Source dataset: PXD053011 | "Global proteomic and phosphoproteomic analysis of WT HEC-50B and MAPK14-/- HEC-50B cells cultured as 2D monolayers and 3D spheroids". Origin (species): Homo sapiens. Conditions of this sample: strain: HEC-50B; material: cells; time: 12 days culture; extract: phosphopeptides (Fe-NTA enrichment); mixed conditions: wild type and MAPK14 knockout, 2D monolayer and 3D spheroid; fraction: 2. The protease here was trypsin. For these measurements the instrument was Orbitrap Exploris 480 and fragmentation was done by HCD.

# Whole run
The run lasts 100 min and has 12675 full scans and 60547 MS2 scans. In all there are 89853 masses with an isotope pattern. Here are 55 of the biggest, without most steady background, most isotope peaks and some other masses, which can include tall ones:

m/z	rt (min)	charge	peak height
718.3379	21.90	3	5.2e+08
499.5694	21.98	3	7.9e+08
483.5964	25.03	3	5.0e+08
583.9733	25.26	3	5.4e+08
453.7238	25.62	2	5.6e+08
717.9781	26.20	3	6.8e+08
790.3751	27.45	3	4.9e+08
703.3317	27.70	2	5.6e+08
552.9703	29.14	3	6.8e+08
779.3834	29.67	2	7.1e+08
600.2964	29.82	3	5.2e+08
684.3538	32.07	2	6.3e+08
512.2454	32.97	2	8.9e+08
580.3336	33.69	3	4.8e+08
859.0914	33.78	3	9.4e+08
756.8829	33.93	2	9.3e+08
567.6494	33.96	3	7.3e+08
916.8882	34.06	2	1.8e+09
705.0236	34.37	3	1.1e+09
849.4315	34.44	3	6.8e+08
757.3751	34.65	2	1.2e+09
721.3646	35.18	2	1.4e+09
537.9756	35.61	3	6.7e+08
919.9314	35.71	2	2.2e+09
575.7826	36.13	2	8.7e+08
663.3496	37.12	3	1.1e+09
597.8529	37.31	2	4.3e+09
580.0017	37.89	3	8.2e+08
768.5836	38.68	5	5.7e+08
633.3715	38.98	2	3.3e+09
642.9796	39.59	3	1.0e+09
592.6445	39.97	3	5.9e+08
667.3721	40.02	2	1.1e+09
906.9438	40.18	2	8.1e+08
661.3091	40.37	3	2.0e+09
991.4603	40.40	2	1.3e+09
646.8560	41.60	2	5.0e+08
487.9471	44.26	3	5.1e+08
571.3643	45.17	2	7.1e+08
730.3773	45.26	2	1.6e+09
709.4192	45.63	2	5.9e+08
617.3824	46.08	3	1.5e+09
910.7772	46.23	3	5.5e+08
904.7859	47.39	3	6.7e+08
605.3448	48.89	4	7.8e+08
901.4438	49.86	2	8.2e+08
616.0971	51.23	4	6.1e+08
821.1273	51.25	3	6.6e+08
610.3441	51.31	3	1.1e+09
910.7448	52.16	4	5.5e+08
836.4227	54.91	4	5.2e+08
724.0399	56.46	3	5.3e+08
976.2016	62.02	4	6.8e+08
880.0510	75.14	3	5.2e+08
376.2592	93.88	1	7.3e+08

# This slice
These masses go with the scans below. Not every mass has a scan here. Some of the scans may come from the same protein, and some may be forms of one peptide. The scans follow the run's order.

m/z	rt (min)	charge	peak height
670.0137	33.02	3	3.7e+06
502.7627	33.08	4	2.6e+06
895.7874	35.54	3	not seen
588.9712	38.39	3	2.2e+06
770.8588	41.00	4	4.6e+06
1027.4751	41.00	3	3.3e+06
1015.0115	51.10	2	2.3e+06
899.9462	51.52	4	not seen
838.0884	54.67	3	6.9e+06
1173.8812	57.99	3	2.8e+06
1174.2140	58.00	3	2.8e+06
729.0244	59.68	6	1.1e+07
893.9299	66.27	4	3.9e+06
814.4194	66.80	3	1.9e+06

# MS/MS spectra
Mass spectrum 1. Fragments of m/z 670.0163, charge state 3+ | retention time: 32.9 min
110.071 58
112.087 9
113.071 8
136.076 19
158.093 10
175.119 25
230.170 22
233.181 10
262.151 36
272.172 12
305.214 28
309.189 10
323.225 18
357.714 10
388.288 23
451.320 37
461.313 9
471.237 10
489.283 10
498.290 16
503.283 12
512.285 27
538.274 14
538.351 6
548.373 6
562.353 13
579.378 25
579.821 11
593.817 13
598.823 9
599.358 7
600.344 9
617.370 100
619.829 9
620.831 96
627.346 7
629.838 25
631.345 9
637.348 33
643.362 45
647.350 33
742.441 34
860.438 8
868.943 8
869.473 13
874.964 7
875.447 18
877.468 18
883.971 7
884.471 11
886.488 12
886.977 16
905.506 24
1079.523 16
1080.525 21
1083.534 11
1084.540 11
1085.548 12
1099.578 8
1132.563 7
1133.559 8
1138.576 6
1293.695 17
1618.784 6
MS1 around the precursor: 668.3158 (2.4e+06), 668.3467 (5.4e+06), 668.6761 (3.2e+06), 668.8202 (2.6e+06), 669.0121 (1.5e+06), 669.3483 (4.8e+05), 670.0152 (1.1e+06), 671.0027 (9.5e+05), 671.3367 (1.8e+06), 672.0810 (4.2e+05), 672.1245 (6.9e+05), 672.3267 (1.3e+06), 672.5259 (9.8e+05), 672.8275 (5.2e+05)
Peptide: (tmtpro)-RSS(ph)PPGHYYQK(tmtpro) 0.95; alternatively (tmtpro)-RS(ph)SPPGHYYQK(tmtpro) 0.05
Peaks accounted for, taking the likeliest candidate: 617.370 = b3-H3PO4 | 110.071 = H immonium | 451.320 = y1 | 742.441 = y3 | 647.350 = y8^2+ | 305.214 = cleaved tag | 579.378 = y2 | 905.506 = y4 | 136.076 = Y immonium | 1293.695 = y8 | 562.353 = y2-NH3 | 503.283 = b7-H3PO4^2+ | 309.189 = b3-H3PO4^2+ | 357.714 = b4-H3PO4^2+ | 598.823 = y7^2+ | 461.313 = b1 | 112.087 = R-NH3 immonium | 1099.578 = y6

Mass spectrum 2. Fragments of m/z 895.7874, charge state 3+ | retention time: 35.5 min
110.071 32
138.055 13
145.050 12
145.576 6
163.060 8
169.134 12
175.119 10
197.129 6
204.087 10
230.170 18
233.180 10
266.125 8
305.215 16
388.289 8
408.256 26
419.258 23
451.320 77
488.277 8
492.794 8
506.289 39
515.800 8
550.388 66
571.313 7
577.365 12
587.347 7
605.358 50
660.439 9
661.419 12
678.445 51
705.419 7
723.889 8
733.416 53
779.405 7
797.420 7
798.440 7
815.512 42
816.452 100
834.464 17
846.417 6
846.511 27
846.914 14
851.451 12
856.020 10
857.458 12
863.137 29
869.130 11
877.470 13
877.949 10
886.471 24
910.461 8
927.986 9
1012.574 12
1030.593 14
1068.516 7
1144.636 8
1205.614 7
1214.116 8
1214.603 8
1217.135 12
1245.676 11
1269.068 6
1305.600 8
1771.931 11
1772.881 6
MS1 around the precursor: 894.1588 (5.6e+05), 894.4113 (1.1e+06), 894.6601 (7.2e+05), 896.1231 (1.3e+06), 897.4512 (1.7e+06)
Peptide: (tmtpro)-NSVQT(ph)PVENSTNSQHQVK(tmtpro) 0.98
Peaks accounted for: 816.452 = b5-H3PO4 | 451.320 = y1 | 550.388 = y2 | 733.416 = b4 | 678.445 = y3 | 605.358 = b3 | 815.512 = y4 | 506.289 = b2 | 110.071 = H immonium | 863.137 = parent-H3PO4^3+ | 408.256 = y4^2+ | 886.471 = y13^2+ | 419.258 = b1 | 305.215 = cleaved tag | 1030.593 = y6 | 877.470 = y13-H2O^2+ | 661.419 = y3-NH3 | 1012.574 = b7-H3PO4 | 169.134 = int. PV-CO | 577.365 = a3 | 1245.676 = y8 | 1771.931 = y13 | 877.949 = y13-NH3^2+ | 927.986 = y14-H3PO4^2+ | 660.439 = y3-H2O | 723.889 = y10^2+ | 266.125 = int. QH | 488.277 = b2-H2O | 1144.636 = y7 | 515.800 = y6^2+ | 587.347 = b3-H2O | 705.419 = a4 | 779.405 = y11-H2O^2+ | 197.129 = int. PV | 1772.881 = b14-H3PO4

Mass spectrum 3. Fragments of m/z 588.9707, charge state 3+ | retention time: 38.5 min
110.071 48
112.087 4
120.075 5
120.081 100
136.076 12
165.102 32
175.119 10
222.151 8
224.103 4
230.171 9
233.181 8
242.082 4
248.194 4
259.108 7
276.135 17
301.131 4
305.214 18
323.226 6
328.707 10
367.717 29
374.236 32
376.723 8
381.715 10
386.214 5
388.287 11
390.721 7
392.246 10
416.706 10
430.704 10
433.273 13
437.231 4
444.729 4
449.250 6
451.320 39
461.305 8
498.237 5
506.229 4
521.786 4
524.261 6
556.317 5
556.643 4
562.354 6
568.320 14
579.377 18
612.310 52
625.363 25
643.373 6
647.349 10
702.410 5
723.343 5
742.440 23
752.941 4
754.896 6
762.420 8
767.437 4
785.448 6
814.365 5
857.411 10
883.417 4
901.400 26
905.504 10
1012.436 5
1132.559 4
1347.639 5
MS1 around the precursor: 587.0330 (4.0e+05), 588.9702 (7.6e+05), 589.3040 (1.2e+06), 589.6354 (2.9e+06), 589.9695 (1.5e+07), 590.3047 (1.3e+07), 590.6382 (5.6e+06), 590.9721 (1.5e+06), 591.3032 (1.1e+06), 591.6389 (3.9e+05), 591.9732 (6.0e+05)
Relative to scan 1, the neutral mass is about 243.14 Da lighter. Shared peaks include scan 1's y1, y2, y3, y4 and y8^2+.
Peptide: (tmtpro)-S(ph)PPGHYYQK(tmtpro) 0.99
Peaks accounted for: 110.071 = H immonium | 451.320 = y1 | 625.363 = b4-H3PO4 | 742.440 = y3 | 305.214 = cleaved tag | 579.377 = y2 | 136.076 = Y immonium | 905.504 = y4 | 430.704 = b5^2+ | 381.715 = b5-H3PO4^2+ | 647.349 = y8^2+ | 762.420 = b5-H3PO4 | 562.354 = y2-NH3 | 723.343 = b4 | 521.786 = y5^2+

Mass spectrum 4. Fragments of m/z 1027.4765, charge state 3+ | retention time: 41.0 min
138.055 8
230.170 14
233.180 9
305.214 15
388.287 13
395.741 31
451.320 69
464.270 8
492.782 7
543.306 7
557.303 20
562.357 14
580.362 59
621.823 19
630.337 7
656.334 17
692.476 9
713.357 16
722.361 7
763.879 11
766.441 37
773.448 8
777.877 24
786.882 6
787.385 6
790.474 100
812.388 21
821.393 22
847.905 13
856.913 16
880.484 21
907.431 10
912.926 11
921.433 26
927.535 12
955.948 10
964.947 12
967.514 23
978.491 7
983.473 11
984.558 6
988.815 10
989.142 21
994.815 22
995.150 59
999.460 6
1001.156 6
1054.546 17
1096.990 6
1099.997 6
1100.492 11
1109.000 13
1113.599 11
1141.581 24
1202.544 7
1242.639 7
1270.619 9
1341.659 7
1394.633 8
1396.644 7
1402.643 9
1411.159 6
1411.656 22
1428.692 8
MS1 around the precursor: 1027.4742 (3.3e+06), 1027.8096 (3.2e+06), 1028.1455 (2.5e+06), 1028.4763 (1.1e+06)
Peptide: (tmtpro)-TRLDHGEES(ph)NESAESSSNWEK(tmtpro) 0.95
Peaks accounted for: 790.474 = b4 | 451.320 = y1 | 580.362 = y2 | 995.150 = parent-H3PO4^3+ M+1 | 766.441 = y3 | 395.741 = b4^2+ | 921.433 = b14-H3PO4^2+ | 1141.581 = y7 | 777.877 = b11-H3PO4^2+ | 967.514 = y5 | 821.393 = b12-H3PO4^2+ | 994.815 = parent-H3PO4^3+ | 1411.656 = y10-NH3 | 880.484 = y4 | 557.303 = b7^2+ | 621.823 = b8^2+ | 656.334 = b9-H3PO4^2+ | 1054.546 = y6 | 856.913 = b13-H3PO4^2+ | 713.357 = b10-H3PO4^2+ | 305.214 = cleaved tag | 562.357 = b2 | 1109.000 = b18-H3PO4^2+ | 964.947 = b15-H3PO4^2+ | 927.535 = b5 | 1113.599 = b7 | 1270.619 = y8 | 1428.692 = y10 | 773.448 = b4-NH3 | 464.270 = b5^2+ | 492.782 = b6^2+ | 1341.659 = y9 | 1242.639 = b8 | 984.558 = b6 | 1096.990 = y17-H3PO4^2+

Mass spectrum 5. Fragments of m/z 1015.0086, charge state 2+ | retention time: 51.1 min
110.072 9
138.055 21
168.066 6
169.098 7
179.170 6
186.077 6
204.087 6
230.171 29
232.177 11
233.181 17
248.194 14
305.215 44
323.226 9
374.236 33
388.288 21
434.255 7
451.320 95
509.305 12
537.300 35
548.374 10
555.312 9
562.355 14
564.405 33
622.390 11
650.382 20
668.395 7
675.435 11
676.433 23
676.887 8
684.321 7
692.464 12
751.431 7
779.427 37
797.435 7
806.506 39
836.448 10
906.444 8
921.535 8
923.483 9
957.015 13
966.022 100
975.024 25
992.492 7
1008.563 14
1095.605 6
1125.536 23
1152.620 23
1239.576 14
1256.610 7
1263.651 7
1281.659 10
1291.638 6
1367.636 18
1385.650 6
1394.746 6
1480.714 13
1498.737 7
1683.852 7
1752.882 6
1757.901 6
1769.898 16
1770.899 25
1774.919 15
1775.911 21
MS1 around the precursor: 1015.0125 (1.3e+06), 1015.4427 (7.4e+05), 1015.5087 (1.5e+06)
Peptide: (tmtpro)-S(ph)YLEGSSDNQLK(tmtpro) 0.99
Peaks accounted for: 966.022 = parent-H3PO4^2+ | 451.320 = y1 | 305.215 = cleaved tag | 806.506 = y4 | 779.427 = b4-H3PO4 | 537.300 = b2-H3PO4 | 564.405 = y2 | 1125.536 = b8-H3PO4 | 1152.620 = y8 | 650.382 = b3-H3PO4 | 1367.636 = b10-H3PO4 | 1008.563 = y6 | 1239.576 = b9-H3PO4 | 1480.714 = b11-H3PO4 | 692.464 = y3 | 675.435 = y3-NH3 | 1281.659 = y9 | 836.448 = b5-H3PO4 | 923.483 = b6-H3PO4 | 921.535 = y5 | 1263.651 = y9-H2O | 1394.746 = y10 | 1095.605 = y7

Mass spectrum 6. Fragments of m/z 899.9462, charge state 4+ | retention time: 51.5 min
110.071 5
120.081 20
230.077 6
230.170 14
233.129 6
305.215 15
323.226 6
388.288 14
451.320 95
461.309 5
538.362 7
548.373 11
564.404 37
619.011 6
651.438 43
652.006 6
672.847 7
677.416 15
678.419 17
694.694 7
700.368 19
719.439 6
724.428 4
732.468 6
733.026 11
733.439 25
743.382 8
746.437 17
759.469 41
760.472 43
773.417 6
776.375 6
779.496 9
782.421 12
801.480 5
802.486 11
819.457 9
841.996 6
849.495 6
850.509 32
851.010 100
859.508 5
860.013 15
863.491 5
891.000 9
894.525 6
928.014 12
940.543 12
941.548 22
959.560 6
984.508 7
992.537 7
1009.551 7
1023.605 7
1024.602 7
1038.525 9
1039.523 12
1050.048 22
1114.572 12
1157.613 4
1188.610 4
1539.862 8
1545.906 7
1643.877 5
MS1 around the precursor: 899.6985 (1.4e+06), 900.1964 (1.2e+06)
Peptide: (tmtpro)-RK(tmtpro)LS(ph)SSSEPYEEDEFNDDQSIK(tmtpro) via the M+1 peak 0.60; alternatively (tmtpro)-RK(tmtpro)LSSS(ph)SEPYEEDEFNDDQSIK(tmtpro) via the M+1 peak 0.10; alternatively (tmtpro)-RK(tmtpro)LSSSS(ph)EPYEEDEFNDDQSIK(tmtpro) via the M+1 peak 0.10; alternatively (tmtpro)-RK(tmtpro)LSS(ph)SSEPYEEDEFNDDQSIK(tmtpro) via the M+1 peak 0.10
Peaks accounted for, taking the likeliest candidate: 451.320 = y1 | 651.438 = y3 | 564.404 = y2 | 733.439 = b8-H3PO4^2+ | 1050.048 = b13-H3PO4^2+ | 120.081 = F immonium | 305.215 = cleaved tag | 928.014 = b11-H3PO4^2+ | 1114.572 = b14-H3PO4^2+ | 782.421 = b8^2+ | 733.026 = b13^3+ | 779.496 = y4 | 992.537 = y6-NH3 | 694.694 = b12^3+ | 538.362 = b4-H3PO4^2+ | 1009.551 = y6 | 773.417 = b8-H2O^2+ | 894.525 = y5 | 863.491 = b10-H3PO4^2+ | 461.309 = b1 | 1643.877 = b9-NH3

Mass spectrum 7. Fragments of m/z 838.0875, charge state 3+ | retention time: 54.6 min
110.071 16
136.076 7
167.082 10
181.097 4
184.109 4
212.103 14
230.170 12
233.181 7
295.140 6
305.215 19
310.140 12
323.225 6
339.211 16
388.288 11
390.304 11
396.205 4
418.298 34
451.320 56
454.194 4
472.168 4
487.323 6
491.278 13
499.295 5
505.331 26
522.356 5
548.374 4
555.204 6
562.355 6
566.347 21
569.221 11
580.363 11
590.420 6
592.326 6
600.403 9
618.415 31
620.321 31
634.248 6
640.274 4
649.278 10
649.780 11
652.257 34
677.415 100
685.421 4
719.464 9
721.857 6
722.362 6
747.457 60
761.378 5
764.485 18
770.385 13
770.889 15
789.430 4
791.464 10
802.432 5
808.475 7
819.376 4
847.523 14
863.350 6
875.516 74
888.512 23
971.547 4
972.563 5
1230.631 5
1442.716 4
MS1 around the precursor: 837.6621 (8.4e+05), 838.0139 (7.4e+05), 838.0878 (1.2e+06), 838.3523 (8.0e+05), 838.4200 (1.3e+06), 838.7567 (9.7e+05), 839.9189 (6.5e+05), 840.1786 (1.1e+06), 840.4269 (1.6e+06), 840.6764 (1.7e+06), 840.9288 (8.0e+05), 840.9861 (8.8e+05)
Peptide: (tmtpro)-ISLEQPPN(deam)GSDT(ph)PNPEK(tmtpro) 0.90
Peaks accounted for: 677.415 = y3 | 875.516 = b5 | 747.457 = b4 | 451.320 = y1 | 418.298 = b1 | 618.415 = b3 | 505.331 = b2 | 888.512 = y5 | 305.215 = cleaved tag | 339.211 = y3^2+ | 770.889 = y12-H3PO4^2+ M+1 | 847.523 = a5 | 212.103 = int. PN | 770.385 = y12-H3PO4^2+ | 310.140 = int. PPN(deam) | 580.363 = y2 | 569.221 = int. PPN(deam)GSD | 390.304 = a1 | 791.464 = y4 | 600.403 = b3-H2O | 719.464 = a4 | 590.420 = a3 | 722.362 = y11-H3PO4^2+ M+1 | 721.857 = y11-H3PO4^2+ | 562.355 = y2-H2O | 487.323 = b2-H2O | 972.563 = b6 | 1230.631 = y9-H3PO4 | 971.547 = y6-H3PO4 | 472.168 = int. PN(deam)GSD | 454.194 = int. PPN(deam)GS | 819.376 = y12^2+ | 1442.716 = y11-H3PO4 | 184.109 = int. PN-CO

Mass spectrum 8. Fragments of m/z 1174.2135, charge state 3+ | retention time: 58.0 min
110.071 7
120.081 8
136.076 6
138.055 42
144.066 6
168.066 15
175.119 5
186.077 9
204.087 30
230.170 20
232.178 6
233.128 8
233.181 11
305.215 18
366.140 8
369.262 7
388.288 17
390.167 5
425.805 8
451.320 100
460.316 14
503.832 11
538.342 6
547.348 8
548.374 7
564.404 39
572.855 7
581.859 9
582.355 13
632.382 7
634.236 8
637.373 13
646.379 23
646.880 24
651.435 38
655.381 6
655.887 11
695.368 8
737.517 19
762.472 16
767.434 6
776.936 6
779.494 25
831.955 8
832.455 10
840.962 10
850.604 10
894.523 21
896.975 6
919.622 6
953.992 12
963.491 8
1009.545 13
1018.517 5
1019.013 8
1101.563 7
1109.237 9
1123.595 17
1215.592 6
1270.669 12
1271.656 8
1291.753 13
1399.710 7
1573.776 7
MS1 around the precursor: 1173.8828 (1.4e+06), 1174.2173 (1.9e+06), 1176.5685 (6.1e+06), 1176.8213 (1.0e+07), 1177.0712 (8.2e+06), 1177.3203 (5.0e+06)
Peptide: (tmtpro)-K(tmtpro)LS(ph)SSS(ph)EPYEEDEFNDDQSIK(tmtpro) via the M+1 peak 0.70; alternatively (tmtpro)-K(tmtpro)LS(ph)SSSEPY(ph)EEDEFNDDQSIK(tmtpro) via the M+1 peak 0.20
Peaks accounted for, taking the likeliest candidate: 451.320 = y1 | 564.404 = y2 | 651.435 = y3 | 779.494 = y4 | 894.523 = y5 | 737.517 = b1 | 305.215 = cleaved tag | 1123.595 = y7 | 762.472 = y4-NH3 | 460.316 = b3-H3PO4^2+ | 1009.545 = y6 | 1270.669 = y8 | 503.832 = b4-H3PO4^2+ | 850.604 = b2 | 695.368 = b7-H3PO4^2+ | 547.348 = b5-H3PO4^2+ | 120.081 = F immonium | 425.805 = b2^2+ | 634.236 = int. PYEED | 369.262 = b1^2+ | 1399.710 = y9 | 919.622 = b3-H3PO4 | 136.076 = Y immonium | 390.167 = int. EPY

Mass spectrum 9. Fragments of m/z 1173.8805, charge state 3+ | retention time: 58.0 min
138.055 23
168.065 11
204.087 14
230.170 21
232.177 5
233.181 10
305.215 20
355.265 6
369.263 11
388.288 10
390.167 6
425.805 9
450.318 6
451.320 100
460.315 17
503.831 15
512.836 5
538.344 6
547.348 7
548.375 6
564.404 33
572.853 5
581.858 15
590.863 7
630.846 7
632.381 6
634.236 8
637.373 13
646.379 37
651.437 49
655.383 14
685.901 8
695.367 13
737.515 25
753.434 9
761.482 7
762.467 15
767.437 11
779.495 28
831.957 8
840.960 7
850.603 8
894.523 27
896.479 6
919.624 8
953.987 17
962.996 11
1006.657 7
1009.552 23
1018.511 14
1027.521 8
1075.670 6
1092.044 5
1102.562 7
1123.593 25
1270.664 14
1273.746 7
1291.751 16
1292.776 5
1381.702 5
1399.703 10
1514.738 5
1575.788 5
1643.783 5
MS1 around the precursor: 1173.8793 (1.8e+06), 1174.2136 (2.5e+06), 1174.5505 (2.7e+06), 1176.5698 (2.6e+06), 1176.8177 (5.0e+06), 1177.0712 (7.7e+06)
Peptide: (tmtpro)-K(tmtpro)LS(ph)SSS(ph)EPYEEDEFNDDQSIK(tmtpro) 0.70; alternatively (tmtpro)-K(tmtpro)LS(ph)SSSEPY(ph)EEDEFNDDQSIK(tmtpro) 0.20
Peaks accounted for, taking the likeliest candidate: 451.320 = y1 | 651.437 = y3 | 564.404 = y2 | 779.495 = y4 | 894.523 = y5 | 1123.593 = y7 | 737.515 = b1 | 1009.552 = y6 | 305.215 = cleaved tag | 460.315 = b3-H3PO4^2+ | 503.831 = b4-H3PO4^2+ | 762.467 = y4-NH3 | 1270.664 = y8 | 695.367 = b7-H3PO4^2+ | 369.263 = b1^2+ | 1399.703 = y9 | 425.805 = b2^2+ | 850.603 = b2 | 634.236 = int. PYEED | 919.624 = b3-H3PO4 | 547.348 = b5-H3PO4^2+ | 630.846 = b6-H3PO4^2+ | 1006.657 = b4-H3PO4 | 761.482 = y4-H2O | 390.167 = int. EPY | 1643.783 = y11 | 1514.738 = y10 | 1381.702 = y9-H2O

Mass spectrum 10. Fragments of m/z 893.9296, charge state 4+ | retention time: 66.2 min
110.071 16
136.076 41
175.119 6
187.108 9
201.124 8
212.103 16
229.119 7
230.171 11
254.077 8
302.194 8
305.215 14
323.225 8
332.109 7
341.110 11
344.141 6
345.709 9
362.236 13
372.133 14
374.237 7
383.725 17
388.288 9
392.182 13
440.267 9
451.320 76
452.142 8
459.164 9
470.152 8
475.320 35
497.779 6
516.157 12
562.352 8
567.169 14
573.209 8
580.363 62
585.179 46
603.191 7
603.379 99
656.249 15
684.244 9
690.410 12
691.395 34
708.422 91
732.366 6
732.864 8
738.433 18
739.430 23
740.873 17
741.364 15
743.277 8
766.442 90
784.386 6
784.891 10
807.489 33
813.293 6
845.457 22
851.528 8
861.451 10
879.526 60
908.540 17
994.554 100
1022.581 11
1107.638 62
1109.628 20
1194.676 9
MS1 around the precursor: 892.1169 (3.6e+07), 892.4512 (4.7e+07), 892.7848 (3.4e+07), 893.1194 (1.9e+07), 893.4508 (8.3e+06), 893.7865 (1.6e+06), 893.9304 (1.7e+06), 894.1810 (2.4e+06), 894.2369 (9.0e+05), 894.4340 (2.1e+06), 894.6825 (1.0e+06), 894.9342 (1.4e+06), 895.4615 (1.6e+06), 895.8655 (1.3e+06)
Peptide: (tmtpro)-GIQYIDLSSDSEDVVS(ph)PNC(cam)SNTVQEK(tmtpro) 0.30; alternatively (tmtpro)-GIQYIDLSSDS(ph)EDVVSPNC(cam)SNTVQEK(tmtpro) 0.30; alternatively (tmtpro)-GIQYIDLSS(ph)DSEDVVSPNC(cam)SNTVQEK(tmtpro) 0.30
Peaks accounted for, taking the likeliest candidate: 994.554 = b6 | 603.379 = b3 | 708.422 = y3 | 766.442 = b4 | 451.320 = y1 | 1107.638 = b7 | 580.363 = y2 | 879.526 = b5 | 136.076 = Y immonium | 475.320 = b2 | 691.395 = y3-NH3 | 807.489 = y4 | 740.873 = y10^2+ | 908.540 = y5 | 212.103 = int. PN | 372.133 = int. PNC(cam) | 305.215 = cleaved tag | 392.182 = int. YID | 362.236 = b1 | 690.410 = y3-H2O | 1022.581 = y6 | 345.709 = y3-H2O^2+ | 459.164 = int. PNC(cam)S | 1194.676 = b8 | 201.124 = int. LS | 732.864 = y10-NH3^2+ M+1 | 573.209 = int. PNC(cam)SN | 562.352 = y2-H2O | 851.528 = a5 | 332.109 = int. DSE | 229.119 = int. ID | 732.366 = y10-NH3^2+

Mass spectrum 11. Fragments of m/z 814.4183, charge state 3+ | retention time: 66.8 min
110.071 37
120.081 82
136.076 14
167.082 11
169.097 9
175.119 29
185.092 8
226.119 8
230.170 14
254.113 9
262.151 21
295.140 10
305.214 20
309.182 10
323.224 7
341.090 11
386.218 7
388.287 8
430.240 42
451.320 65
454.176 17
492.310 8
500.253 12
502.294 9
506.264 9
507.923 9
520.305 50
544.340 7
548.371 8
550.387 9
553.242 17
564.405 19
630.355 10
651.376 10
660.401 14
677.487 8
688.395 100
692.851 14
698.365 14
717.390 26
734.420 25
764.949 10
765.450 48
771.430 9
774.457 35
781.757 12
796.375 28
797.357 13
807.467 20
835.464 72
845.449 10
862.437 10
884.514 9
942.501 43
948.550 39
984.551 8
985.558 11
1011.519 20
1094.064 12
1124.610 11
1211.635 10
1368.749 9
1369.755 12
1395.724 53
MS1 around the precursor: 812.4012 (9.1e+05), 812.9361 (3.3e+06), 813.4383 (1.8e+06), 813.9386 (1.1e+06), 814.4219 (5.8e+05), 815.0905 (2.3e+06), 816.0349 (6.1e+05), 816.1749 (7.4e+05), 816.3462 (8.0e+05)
Peptide: (tmtpro)-GGTPAFLPSSLS(ph)PQSSLPASR 0.98
Peaks accounted for: 688.395 = b5 | 120.081 = F immonium | 835.464 = b6 | 1395.724 = y14-H3PO4 | 520.305 = b3 | 942.501 = y9 | 430.240 = y4 | 948.550 = b7 | 175.119 = y1 | 717.390 = y7 | 262.151 = y2 | 807.467 = a6 | 1011.519 = y10-H3PO4 | 305.214 = cleaved tag | 698.365 = y14-H3PO4^2+ | 660.401 = a5 | 781.757 = parent-H3PO4^3+ | 1124.610 = y11-H3PO4 | 167.082 = int. PS-H2O | 845.449 = y8 | 1211.635 = y12-H3PO4 | 630.355 = y6 | 506.264 = y10-H3PO4^2+ | 169.097 = int. PA | 502.294 = b3-H2O | 185.092 = int. PS | 226.119 = int. PQ | 492.310 = a3

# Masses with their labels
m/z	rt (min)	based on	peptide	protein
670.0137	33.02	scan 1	(tmtpro)-RSS(ph)PPGHYYQK(tmtpro) (site uncertain)	OCIAD1
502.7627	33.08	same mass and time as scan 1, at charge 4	(tmtpro)-RSS(ph)PPGHYYQK(tmtpro) (site uncertain)	OCIAD1
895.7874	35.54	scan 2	(tmtpro)-NSVQT(ph)PVENSTNSQHQVK(tmtpro)	DDX20
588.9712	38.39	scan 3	(tmtpro)-S(ph)PPGHYYQK(tmtpro)	OCIAD1
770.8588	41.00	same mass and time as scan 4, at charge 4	(tmtpro)-TRLDHGEES(ph)NESAESSSNWEK(tmtpro)	SMARCAD1
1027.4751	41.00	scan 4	(tmtpro)-TRLDHGEES(ph)NESAESSSNWEK(tmtpro)	SMARCAD1
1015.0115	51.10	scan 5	(tmtpro)-S(ph)YLEGSSDNQLK(tmtpro)	DDX20
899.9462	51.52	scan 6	(tmtpro)-RK(tmtpro)LS(ph)SSSEPYEEDEFNDDQSIK(tmtpro) via the M+1 peak (site uncertain)	SMARCAD1
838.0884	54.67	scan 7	(tmtpro)-ISLEQPPN(deam)GSDT(ph)PNPEK(tmtpro)	DDX20
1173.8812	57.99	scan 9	(tmtpro)-K(tmtpro)LS(ph)SSS(ph)EPYEEDEFNDDQSIK(tmtpro) (site uncertain)	SMARCAD1
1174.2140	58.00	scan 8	(tmtpro)-K(tmtpro)LS(ph)SSS(ph)EPYEEDEFNDDQSIK(tmtpro) via the M+1 peak (site uncertain)	SMARCAD1
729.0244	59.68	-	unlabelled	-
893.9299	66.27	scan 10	(tmtpro)-GIQYIDLSSDSEDVVS(ph)PNC(cam)SNTVQEK(tmtpro) (site uncertain)	SMARCAD1
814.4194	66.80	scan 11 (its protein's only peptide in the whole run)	(tmtpro)-GGTPAFLPSSLS(ph)PQSSLPASR	PDLIM2 (rests on one peptide)

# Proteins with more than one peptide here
- Scans 1 and 3: 2 peptides of OCIA domain-containing protein 1 (OCIAD1, Q9NX40). These scans cover residues 121-131 of its 245 residues.
- Scans 2, 5 and 7: 3 peptides of Probable ATP-dependent RNA helicase DDX20 (DDX20, Q9UHI6). These scans cover residues 548-565, 672-683 and 694-710 of its 824 residues.
- Scans 4, 6, 8, 9 and 10: 4 peptides of SWI/SNF-related matrix-associated actin-dependent regulator of chromatin subfamily A containing DEAD/H box 1 (SMARCAD1, Q9H4L7). These scans cover residues 88-113, 208-229 and 231-251 of its 1026 residues.